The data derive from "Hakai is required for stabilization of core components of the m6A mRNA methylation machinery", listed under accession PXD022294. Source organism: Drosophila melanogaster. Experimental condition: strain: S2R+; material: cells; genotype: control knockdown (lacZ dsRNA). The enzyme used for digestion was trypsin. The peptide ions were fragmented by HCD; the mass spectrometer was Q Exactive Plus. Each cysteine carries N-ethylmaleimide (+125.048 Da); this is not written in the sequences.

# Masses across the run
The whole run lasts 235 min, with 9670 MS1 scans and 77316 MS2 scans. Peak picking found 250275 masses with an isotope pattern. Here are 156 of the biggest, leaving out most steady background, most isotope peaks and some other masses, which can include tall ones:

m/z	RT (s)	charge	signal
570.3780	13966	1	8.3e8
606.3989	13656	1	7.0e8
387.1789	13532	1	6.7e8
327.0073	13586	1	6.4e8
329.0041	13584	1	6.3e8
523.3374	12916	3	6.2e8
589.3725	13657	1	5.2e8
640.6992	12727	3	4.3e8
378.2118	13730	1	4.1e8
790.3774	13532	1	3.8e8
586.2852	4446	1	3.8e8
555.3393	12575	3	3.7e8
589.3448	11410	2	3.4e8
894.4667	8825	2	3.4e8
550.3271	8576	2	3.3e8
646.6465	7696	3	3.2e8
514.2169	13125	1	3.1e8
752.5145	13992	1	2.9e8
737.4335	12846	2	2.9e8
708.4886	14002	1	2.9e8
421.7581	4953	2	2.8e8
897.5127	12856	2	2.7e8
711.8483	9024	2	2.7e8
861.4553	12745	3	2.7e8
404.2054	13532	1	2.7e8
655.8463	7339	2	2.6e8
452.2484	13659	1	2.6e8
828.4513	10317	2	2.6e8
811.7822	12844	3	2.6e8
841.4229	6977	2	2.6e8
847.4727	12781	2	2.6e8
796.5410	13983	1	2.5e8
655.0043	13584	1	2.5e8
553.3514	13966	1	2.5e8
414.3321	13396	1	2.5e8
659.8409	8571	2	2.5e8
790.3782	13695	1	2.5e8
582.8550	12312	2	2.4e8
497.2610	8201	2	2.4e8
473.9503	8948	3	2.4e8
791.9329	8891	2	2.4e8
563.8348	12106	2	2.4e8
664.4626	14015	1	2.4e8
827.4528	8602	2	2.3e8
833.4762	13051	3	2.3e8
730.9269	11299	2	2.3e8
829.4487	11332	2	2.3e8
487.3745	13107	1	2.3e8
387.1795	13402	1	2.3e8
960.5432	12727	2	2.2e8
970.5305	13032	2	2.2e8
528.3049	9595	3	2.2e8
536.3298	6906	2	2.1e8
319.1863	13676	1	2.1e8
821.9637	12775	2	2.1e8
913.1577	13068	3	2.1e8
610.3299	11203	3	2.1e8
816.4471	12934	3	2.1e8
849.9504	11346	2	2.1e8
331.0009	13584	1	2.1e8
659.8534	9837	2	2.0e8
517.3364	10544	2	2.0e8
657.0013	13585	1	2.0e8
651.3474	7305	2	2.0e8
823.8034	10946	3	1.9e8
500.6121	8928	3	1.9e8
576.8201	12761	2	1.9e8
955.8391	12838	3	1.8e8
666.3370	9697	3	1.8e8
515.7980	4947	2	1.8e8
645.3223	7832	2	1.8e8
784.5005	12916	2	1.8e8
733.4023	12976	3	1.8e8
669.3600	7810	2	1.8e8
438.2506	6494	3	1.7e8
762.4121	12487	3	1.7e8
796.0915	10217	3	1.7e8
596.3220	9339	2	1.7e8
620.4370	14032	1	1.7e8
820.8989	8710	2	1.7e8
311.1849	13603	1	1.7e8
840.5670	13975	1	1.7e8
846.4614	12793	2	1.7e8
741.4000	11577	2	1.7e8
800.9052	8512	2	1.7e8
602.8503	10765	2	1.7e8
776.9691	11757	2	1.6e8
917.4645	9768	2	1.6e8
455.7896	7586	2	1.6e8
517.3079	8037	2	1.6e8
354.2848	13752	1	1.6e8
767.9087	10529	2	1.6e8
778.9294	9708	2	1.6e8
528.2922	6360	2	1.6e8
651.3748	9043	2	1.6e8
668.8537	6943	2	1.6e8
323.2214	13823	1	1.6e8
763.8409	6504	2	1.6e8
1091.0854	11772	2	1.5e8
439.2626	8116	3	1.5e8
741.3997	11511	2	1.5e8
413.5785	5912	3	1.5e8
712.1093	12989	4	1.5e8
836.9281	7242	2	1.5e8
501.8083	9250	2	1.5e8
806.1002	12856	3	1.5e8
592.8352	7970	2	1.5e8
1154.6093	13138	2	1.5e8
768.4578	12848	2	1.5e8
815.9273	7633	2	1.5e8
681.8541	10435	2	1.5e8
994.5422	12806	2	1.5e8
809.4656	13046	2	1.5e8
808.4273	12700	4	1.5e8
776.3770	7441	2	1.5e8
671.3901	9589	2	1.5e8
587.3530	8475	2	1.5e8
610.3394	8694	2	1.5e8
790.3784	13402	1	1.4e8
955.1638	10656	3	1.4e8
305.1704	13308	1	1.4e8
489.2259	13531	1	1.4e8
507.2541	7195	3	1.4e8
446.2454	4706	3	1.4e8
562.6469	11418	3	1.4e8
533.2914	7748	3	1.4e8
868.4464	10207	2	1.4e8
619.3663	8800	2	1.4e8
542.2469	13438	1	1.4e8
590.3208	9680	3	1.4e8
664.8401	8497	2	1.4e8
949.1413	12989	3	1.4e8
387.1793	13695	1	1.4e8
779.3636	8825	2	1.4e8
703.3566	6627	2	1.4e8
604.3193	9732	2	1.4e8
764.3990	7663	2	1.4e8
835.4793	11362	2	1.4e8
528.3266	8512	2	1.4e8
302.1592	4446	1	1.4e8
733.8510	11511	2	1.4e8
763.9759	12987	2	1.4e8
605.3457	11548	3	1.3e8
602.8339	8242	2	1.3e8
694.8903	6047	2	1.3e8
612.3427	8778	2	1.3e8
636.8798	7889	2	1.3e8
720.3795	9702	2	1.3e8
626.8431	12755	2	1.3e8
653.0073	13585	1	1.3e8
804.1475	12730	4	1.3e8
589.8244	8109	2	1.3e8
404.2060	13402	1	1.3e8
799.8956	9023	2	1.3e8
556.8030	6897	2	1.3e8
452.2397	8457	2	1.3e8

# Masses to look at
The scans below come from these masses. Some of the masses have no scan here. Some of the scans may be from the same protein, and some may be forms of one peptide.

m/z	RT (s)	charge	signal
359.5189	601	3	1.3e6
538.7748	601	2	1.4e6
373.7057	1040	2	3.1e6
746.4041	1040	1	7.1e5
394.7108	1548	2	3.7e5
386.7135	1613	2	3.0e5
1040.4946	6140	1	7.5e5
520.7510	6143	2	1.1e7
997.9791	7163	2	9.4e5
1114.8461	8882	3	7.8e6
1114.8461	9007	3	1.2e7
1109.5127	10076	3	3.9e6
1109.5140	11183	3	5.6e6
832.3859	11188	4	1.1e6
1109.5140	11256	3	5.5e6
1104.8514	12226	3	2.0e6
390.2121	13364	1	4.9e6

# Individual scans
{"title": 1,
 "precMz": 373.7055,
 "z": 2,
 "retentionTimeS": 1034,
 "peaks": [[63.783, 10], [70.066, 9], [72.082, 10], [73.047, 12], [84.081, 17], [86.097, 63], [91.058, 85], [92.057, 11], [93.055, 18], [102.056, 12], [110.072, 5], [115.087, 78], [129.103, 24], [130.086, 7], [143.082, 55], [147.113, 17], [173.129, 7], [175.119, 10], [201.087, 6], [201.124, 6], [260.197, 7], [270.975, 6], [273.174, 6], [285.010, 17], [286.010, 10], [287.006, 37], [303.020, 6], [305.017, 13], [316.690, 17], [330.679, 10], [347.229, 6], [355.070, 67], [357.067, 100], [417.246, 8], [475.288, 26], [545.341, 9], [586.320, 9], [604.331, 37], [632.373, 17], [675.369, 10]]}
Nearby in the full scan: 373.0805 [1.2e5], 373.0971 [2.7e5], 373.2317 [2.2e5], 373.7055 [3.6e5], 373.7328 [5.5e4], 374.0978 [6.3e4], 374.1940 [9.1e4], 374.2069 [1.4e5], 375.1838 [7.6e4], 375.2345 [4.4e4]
Hits:
#1 AAEGASIK [0.99]
From: Vinculin (Vinc, O46037)
What each peak is:
147.113,y1+
260.197,y2+
347.229,y3+
475.288,y5+
604.331,y6+
675.369,y7+
143.082,b2+
129.103,y1-H2O+
130.086,y1-NH3+
201.124,y4-NH3++
586.320,y6-H2O+
115.087,a2+
84.081,Imm-K-NH3
86.097,Imm-L/I
102.056,Imm-E

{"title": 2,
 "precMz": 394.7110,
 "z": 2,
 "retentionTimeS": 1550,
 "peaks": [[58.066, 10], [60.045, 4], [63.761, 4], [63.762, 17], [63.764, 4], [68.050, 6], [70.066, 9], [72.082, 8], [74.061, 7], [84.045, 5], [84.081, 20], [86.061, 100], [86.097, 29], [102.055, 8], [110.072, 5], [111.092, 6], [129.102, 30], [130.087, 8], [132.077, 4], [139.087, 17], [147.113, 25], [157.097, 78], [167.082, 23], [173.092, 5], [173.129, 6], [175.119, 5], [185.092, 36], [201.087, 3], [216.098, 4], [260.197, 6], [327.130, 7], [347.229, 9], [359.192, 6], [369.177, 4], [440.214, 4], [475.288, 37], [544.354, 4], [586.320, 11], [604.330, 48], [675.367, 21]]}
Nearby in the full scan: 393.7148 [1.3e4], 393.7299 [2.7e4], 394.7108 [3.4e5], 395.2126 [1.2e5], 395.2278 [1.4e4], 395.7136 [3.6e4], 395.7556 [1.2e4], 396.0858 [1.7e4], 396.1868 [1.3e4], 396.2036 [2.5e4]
Relative to scan 1, this peptide measures about 42.01 Da heavier. Recurring here: that scan's y1+, y2+, y3+, y5+, y6+ and y7+. Shifted by that mass: scan 1's b2+ to 185.092.
Hits:
#1 [Acetyl]-AAEGASIK [0.80]
From: Vinculin (Vinc, O46037), if the peptide is right
What each peak is:
147.113,y1+
260.197,y2+
347.229,y3+
475.288,y5+
604.330,y6+
675.367,y7+
185.092,b2+
129.102,y1-H2O+
130.087,y1-NH3+
586.320,y6-H2O+
167.082,b2-H2O+
86.061,a1+
157.097,a2+
173.092,AE-CO internal
201.087,AE internal
216.098,GAS internal
60.045,Imm-S
84.045,Imm-E-H2O
84.081,Imm-K-NH3
86.097,Imm-L/I
102.055,Imm-E

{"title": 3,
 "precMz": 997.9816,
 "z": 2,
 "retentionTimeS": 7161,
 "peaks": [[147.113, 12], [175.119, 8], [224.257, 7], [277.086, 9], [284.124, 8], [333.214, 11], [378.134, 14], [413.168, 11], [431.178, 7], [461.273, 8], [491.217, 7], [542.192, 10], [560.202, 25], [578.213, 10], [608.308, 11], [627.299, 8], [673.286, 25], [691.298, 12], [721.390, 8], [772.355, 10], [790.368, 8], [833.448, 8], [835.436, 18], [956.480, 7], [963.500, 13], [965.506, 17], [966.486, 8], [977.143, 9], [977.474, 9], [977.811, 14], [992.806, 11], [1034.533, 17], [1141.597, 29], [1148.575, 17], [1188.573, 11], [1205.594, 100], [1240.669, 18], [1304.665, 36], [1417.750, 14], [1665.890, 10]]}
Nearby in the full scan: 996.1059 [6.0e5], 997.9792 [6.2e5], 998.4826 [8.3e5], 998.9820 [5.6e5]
Hits:
#1 EATEM[Oxidation]LVGNAQNLM[Oxidation]QSVK [0.99]
From: Vinculin (Vinc, O46037)
What each peak is:
147.113,y1+
333.214,y3+
461.273,y4+
608.308,y5+
721.390,y6+
835.436,y7+
963.500,y8+
1034.533,y9+
1148.575,y10+
1205.594,y11+
1304.665,y12+
1417.750,y13+
431.178,b4+
578.213,b5+
691.298,b6+
790.368,b7+
1141.597,y11-CH4SO+
1188.573,y11-NH3+
1240.669,y12-CH4SO+
284.124,b3-H2O+
413.168,b4-H2O+
560.202,b5-H2O+
627.299,b6-CH4SO+
673.286,b6-H2O+
772.355,b7-H2O+
277.086,EM[Oxidation] internal
378.134,TEM[Oxidation] internal
491.217,TEM[Oxidation]L internal

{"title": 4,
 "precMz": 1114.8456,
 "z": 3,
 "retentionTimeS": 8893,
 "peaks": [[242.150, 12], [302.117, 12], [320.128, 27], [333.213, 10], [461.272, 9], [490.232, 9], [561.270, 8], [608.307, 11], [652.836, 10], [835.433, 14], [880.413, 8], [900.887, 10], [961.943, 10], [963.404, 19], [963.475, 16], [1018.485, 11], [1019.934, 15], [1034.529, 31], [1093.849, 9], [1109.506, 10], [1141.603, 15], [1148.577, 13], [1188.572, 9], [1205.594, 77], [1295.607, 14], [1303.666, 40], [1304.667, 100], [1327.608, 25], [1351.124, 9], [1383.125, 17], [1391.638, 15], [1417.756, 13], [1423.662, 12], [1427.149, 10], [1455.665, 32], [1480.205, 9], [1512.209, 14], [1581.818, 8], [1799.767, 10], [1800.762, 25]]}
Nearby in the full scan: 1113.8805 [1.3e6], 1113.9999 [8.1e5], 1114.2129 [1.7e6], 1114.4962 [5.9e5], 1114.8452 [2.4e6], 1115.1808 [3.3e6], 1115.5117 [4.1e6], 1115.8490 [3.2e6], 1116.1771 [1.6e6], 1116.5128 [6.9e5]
Hits:
#1 ATM[Oxidation]LGAQGSDEDREATEMLVGNAQNLM[Dioxidation]QSVK [0.15]
#2 ATM[Oxidation]LGAQGSDEDREATEM[Dioxidation]LVGNAQNLMQSVK [0.15]
Same sequence; the site is what is uncertain.
From: Vinculin (Vinc, O46037), if the peptide is right
What each peak is under the best match:
333.213,y3+
461.272,y4+
1327.608,y24++
1391.638,y25++
1427.149,y26++
1455.665,y27++
1512.209,y28++
320.128,b3+
490.232,b5+
561.270,b6+
1383.125,y25-NH3++
302.117,b3-H2O+
1351.124,b26-H2O++
242.150,LGA internal

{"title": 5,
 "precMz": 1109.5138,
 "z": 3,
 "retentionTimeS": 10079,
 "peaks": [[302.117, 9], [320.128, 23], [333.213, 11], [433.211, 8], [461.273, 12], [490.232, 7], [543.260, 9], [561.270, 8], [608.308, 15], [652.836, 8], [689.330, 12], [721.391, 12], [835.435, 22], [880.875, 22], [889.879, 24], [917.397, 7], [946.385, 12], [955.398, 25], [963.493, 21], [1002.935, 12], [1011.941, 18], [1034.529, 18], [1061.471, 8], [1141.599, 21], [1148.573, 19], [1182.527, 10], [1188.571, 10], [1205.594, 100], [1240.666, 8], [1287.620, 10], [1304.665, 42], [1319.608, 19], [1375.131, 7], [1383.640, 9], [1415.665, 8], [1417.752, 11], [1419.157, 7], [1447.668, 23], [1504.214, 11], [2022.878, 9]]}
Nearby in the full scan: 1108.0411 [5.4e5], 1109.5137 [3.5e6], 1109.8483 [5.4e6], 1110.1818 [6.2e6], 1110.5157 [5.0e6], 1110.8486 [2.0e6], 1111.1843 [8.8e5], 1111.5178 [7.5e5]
Against scan 3, this peptide measures about 1331.57 Da heavier. Shared peaks include scan 3's y6+, y7+, y8+, y9+, y10+, y11+, y12+ and y13+. Shifted by that mass: scan 3's b6+ to 2022.878 (b19+ here).
Hits:
#1 ATM[Oxidation]LGAQGSDEDREATEMLVGNAQNLM[Oxidation]QSVK [0.99]
From: Vinculin (Vinc, O46037)
What each peak is:
333.213,y3+
461.273,y4+
608.308,y5+
721.391,y6+
835.435,y7+
963.493,y8+
1034.529,y9+
1148.573,y10+
1205.594,y11+
1304.665,y12+
652.836,y12++
1417.752,y13+
1319.608,y24++
1383.640,y25++
1419.157,y26++
1447.668,y27++
1504.214,y28++
320.128,b3+
433.211,b4+
490.232,b5+
561.270,b6+
689.330,b7+
889.879,b17++
955.398,b18++
2022.878,b19+
1011.941,b19++
1061.471,b20++
1182.527,b23++
1141.599,y11-CH4SO+
1188.571,y11-NH3+
1240.666,y12-CH4SO+
1375.131,y25-NH3++
1415.665,y27-CH4SO++
302.117,b3-H2O+
543.260,b6-H2O+
880.875,b17-H2O++
946.385,b18-H2O++
1002.935,b19-H2O++

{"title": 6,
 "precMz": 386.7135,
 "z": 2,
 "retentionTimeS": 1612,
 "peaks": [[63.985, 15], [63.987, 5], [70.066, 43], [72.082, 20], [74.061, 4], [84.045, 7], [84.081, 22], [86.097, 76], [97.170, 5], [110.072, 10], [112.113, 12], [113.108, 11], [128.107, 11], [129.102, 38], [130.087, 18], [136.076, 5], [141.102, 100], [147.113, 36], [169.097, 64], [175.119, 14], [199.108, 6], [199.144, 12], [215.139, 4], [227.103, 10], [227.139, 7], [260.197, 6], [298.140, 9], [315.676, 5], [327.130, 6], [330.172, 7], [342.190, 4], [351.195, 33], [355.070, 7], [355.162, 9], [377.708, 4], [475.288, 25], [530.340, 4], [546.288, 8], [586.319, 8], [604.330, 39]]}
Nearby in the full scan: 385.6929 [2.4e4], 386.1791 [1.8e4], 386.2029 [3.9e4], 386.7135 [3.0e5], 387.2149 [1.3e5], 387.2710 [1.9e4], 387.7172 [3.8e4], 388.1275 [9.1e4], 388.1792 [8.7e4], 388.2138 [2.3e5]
Against scan 1, the neutral mass is about 26.02 Da heavier. Shared peaks include that scan's y1+, y2+, y5+ and y6+. Moved by the same mass: that scan's b2+ to 169.097.
Hits:
#1 [Delta:H(2)C(2)]-AAEGASIK [0.80]
From: Vinculin (Vinc, O46037), if the peptide is right
What each peak is:
147.113,y1+
260.197,y2+
475.288,y5+
604.330,y6+
169.097,b2+
298.140,b3+
355.162,b4+
129.102,y1-H2O+
130.087,y1-NH3+
586.319,y6-H2O+
70.066,a1+
141.102,a2+
377.708,parent-H2O++
84.045,Imm-E-H2O
84.081,Imm-K-NH3
86.097,Imm-L/I

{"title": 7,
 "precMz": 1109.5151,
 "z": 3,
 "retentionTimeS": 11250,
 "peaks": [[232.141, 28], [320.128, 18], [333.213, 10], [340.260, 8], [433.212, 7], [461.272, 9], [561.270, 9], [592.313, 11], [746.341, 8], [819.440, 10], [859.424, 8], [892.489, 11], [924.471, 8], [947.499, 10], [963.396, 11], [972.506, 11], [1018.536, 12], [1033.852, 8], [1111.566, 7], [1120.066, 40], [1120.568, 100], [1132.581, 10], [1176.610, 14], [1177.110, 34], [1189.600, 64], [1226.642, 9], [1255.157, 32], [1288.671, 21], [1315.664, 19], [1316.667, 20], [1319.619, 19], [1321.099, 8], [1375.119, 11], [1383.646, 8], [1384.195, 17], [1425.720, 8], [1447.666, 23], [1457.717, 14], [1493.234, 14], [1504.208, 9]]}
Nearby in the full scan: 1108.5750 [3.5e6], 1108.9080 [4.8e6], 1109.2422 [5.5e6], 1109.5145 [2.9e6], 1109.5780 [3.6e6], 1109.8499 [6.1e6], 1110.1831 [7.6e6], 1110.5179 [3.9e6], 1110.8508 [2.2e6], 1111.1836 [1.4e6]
The same precursor as scan 5, but 20 min later. A modification may sit on another residue here, which would move the fragments between the two sites. Shared peaks include scan 5's b4+, b6+, y3+, y4+, y24++, y25++, y27++ and y28++.
Hits:
#1 ATM[Oxidation]LGAQGSDEDREATEM[Oxidation]LVGNAQNLMQSVK [0.99]
From: Vinculin (Vinc, O46037)
What each peak is:
333.213,y3+
461.272,y4+
592.313,y5+
819.440,y7+
947.499,y8+
1018.536,y9+
1132.581,y10+
1189.600,y11+
1288.671,y12+
1319.619,y24++
1383.646,y25++
1447.666,y27++
1504.208,y28++
320.128,b3+
433.212,b4+
561.270,b6+
963.396,b18++
1375.119,y25-NH3++
Probably co-isolated: ILIAM[Oxidation]EEGVIPGNLHYNKPNPDLYGLVDGR, charge 3, m/z 1108.57; its peaks: y2+ 232.141, b3+ 340.260, y8+ 892.489, b9+ 972.506, y12+ 1315.664

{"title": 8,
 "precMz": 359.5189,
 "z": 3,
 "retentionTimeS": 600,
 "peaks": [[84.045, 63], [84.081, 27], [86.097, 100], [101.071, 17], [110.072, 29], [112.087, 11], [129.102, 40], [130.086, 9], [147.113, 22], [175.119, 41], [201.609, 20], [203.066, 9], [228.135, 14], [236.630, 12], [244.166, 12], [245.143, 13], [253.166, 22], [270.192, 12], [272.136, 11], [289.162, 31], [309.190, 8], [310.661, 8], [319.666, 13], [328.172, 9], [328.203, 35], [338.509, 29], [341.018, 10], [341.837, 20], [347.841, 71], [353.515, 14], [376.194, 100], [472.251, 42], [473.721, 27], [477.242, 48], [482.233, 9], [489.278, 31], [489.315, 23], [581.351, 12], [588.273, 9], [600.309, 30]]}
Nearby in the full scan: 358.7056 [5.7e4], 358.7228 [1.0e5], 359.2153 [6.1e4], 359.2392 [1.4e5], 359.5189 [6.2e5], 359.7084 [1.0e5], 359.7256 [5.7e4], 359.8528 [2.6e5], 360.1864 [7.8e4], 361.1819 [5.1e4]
Hits:
#1 IRSDQTSNR [0.99]
From: Vinculin (Vinc, O46037)
What each peak is:
175.119,y1+
289.162,y2+
376.194,y3+
477.242,y4+
482.233,y8++
270.192,b2+
472.251,b4+
236.630,b4++
600.309,b5+
272.136,y2-NH3+
588.273,y5-NH3+
473.721,y8-NH3++
253.166,b2-NH3+
353.515,parent-H2O+++
203.066,SD internal
84.045,Imm-Q-NH3
86.097,Imm-L/I
101.071,Imm-Q
112.087,Imm-R-NH3

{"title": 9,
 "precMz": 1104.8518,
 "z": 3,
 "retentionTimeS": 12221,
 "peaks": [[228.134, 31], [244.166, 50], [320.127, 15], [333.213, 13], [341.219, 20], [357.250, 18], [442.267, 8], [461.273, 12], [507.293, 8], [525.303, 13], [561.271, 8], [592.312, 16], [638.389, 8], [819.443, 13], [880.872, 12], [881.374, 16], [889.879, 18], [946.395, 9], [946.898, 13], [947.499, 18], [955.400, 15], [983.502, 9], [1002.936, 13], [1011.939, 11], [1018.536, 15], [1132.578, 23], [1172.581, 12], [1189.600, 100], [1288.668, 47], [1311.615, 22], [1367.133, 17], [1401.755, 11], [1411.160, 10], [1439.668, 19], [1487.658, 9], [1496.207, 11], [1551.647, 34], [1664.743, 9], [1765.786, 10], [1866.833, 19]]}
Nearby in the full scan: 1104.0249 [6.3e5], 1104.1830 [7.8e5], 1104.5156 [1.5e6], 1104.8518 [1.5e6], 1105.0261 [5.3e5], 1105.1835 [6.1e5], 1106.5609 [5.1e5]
Hits:
#1 ATM[Oxidation]LGAQGSDEDREATEMLVGNAQNLMQSVK via the M+2 peak [0.99]
From: Vinculin (Vinc, O46037)
What each peak is:
333.213,y3+
461.273,y4+
592.312,y5+
819.443,y7+
947.499,y8+
1018.536,y9+
1132.578,y10+
1189.600,y11+
1288.668,y12+
1401.755,y13+
1311.615,y24++
1411.160,y26++
1439.668,y27++
1496.207,y28++
320.127,b3+
561.271,b6+
889.879,b17++
955.400,b18++
1011.939,b19++
1172.581,y11-NH3+
1367.133,y25-NH3++
880.872,b17-H2O++
881.374,b17-NH3++
946.395,b18-H2O++
1002.936,b19-H2O++
228.134,NL internal
946.898,b18-H2O++ isotope

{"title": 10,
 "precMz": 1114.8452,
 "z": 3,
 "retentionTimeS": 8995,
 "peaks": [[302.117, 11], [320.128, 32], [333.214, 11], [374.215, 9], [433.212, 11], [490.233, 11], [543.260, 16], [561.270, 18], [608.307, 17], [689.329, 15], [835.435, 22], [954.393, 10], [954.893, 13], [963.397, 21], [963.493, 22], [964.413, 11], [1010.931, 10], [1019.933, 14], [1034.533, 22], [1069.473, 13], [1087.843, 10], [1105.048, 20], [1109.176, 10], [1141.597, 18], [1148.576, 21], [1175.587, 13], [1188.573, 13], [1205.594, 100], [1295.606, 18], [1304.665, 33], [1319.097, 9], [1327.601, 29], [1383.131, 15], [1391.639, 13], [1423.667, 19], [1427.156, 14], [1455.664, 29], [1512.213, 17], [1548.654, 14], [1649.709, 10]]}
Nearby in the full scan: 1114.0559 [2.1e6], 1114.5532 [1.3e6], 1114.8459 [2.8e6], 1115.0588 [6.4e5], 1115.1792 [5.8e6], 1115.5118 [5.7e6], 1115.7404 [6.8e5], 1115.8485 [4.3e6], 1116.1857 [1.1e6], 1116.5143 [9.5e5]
Hits:
#1 ATM[Oxidation]LGAQGSDEDREATEM[Dioxidation]LVGNAQNLMQSVK [0.20]
#2 ATM[Oxidation]LGAQGSDEDREATEMLVGNAQNLM[Dioxidation]QSVK [0.15]
Same sequence; the site is what is uncertain.
From: Vinculin (Vinc, O46037), if the peptide is right
What each peak is under the best match:
333.214,y3+
1327.601,y24++
1391.639,y25++
1427.156,y26++
1455.664,y27++
1512.213,y28++
320.128,b3+
433.212,b4+
490.233,b5+
561.270,b6+
689.329,b7+
1548.654,b15+
1649.709,b16+
1319.097,y24-NH3++
1383.131,y25-NH3++
302.117,b3-H2O+
543.260,b6-H2O+
1109.176,parent-NH3+++

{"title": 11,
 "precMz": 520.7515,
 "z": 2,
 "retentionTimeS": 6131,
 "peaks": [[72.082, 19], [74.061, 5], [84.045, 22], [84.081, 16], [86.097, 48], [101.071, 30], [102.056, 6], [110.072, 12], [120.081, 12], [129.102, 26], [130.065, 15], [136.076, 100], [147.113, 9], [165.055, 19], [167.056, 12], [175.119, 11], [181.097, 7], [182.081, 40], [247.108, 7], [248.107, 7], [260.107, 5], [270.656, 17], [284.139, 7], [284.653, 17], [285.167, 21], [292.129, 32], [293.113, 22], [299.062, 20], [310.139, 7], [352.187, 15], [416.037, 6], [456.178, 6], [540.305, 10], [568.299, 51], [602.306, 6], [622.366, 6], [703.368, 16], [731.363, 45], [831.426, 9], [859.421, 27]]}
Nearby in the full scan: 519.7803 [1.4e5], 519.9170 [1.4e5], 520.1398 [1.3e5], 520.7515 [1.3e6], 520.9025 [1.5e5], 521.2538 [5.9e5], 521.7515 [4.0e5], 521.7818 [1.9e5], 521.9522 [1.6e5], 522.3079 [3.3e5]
Hits:
#1 RQPWYQY [0.99]
From: Vinculin (Vinc, O46037)
What each peak is:
182.081,y1+
310.139,y2+
285.167,b2+
568.299,b4+
284.653,b4++
731.363,b5+
859.421,b6+
292.129,y2-H2O+
293.113,y2-NH3+
456.178,y3-NH3+
540.305,a4+
703.368,a5+
831.426,a6+
284.139,PW internal
84.045,Imm-Q-NH3
101.071,Imm-Q
136.076,Imm-Y

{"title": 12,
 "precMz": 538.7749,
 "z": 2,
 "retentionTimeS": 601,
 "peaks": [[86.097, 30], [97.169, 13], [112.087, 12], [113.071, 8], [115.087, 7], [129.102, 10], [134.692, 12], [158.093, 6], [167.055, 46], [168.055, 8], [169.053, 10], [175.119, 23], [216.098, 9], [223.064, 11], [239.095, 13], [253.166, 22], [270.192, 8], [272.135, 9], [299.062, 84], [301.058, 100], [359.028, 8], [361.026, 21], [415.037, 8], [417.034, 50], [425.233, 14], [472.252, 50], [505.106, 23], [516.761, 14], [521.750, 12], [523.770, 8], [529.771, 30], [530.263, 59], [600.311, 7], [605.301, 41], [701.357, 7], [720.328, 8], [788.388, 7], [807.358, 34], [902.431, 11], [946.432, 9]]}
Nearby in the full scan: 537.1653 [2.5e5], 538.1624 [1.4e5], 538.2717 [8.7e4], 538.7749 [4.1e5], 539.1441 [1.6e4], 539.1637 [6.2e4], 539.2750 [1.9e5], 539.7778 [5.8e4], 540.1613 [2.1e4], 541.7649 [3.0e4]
The same neutral mass as scan 8, in a different charge state and at about the same time. Recurring here: that scan's b2+, b4+, b5+ and y1+.
Hits:
#1 IRSDQTSNR [0.99]
From: Vinculin (Vinc, O46037)
What each peak is:
175.119,y1+
605.301,y5+
720.328,y6+
807.358,y7+
270.192,b2+
472.252,b4+
600.311,b5+
701.357,b6+
788.388,b7+
902.431,b8+
158.093,y1-NH3+
272.135,y2-NH3+
946.432,y8-NH3+
253.166,b2-NH3+
529.771,parent-H2O++
530.263,parent-NH3++
86.097,Imm-L/I
112.087,Imm-R-NH3

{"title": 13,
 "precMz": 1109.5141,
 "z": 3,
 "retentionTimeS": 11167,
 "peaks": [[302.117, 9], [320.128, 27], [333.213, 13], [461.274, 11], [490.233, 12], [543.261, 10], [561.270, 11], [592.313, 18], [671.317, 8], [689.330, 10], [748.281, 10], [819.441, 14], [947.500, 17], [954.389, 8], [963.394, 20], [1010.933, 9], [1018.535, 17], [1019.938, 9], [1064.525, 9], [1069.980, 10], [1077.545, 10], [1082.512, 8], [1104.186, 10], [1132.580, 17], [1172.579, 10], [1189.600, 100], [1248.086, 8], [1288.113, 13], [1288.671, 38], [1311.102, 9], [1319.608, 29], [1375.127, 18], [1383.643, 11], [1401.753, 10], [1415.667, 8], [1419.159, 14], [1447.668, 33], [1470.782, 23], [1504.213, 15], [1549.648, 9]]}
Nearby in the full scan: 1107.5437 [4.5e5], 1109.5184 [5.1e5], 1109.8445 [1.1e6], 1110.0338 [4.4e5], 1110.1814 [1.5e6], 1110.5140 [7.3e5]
Same precursor as scan 5, but 18 min later. A modification may sit on another residue here, which would move the fragments between the two sites. Shared peaks include scan 5's b7+, y3+, y4+, y24++, y25++, y26++, y27++ and y28++.
Hits:
#1 ATM[Oxidation]LGAQGSDEDREATEM[Oxidation]LVGNAQNLMQSVK [0.99]
From: Vinculin (Vinc, O46037)
What each peak is:
333.213,y3+
461.274,y4+
592.313,y5+
819.441,y7+
947.500,y8+
1018.535,y9+
1132.580,y10+
1189.600,y11+
1288.671,y12+
1401.753,y13+
1319.608,y24++
1383.643,y25++
1419.159,y26++
1447.668,y27++
1504.213,y28++
320.128,b3+
490.233,b5+
561.270,b6+
689.330,b7+
963.394,b18++
1019.938,b19++
1172.579,y11-NH3+
1311.102,y24-NH3++
1375.127,y25-NH3++
1415.667,y27-CH4SO++
302.117,b3-H2O+
543.261,b6-H2O+
671.317,b7-H2O+
954.389,b18-H2O++
1010.933,b19-H2O++

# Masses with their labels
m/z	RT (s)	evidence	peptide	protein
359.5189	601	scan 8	IRSDQTSNR	Vinc
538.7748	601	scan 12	IRSDQTSNR	Vinc
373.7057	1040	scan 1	AAEGASIK	Vinc
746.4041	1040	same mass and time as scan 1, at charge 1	AAEGASIK	Vinc
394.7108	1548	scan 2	[Acetyl]-AAEGASIK (uncertain)	Vinc, if the peptide is right
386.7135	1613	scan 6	[Delta:H(2)C(2)]-AAEGASIK (uncertain)	Vinc, if the peptide is right
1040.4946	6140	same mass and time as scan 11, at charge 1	RQPWYQY	Vinc
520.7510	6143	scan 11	RQPWYQY	Vinc
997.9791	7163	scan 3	EATEM[Oxidation]LVGNAQNLM[Oxidation]QSVK	Vinc
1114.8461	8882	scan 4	ATM[Oxidation]LGAQGSDEDREATEMLVGNAQNLM[Dioxidation]QSVK (only a guess)	Vinc, if the peptide is right
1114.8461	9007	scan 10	ATM[Oxidation]LGAQGSDEDREATEM[Dioxidation]LVGNAQNLMQSVK (only a guess)	Vinc, if the peptide is right
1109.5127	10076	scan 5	ATM[Oxidation]LGAQGSDEDREATEMLVGNAQNLM[Oxidation]QSVK	Vinc
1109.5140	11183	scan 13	ATM[Oxidation]LGAQGSDEDREATEM[Oxidation]LVGNAQNLMQSVK	Vinc
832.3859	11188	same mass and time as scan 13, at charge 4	ATM[Oxidation]LGAQGSDEDREATEM[Oxidation]LVGNAQNLMQSVK	Vinc
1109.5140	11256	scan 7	ATM[Oxidation]LGAQGSDEDREATEM[Oxidation]LVGNAQNLMQSVK	Vinc
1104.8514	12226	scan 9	ATM[Oxidation]LGAQGSDEDREATEMLVGNAQNLMQSVK via the M+2 peak	Vinc
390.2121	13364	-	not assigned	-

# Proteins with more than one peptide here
- Scans 1, 3, 5, 7, 8, 9, 11, 12 and 13: 5 peptides of Vinculin (Vinc, O46037). These scans cover residues 898-928, 933-949 and 955-961 of its 961 residues. Scans 2, 4, 6 and 10 may belong here too.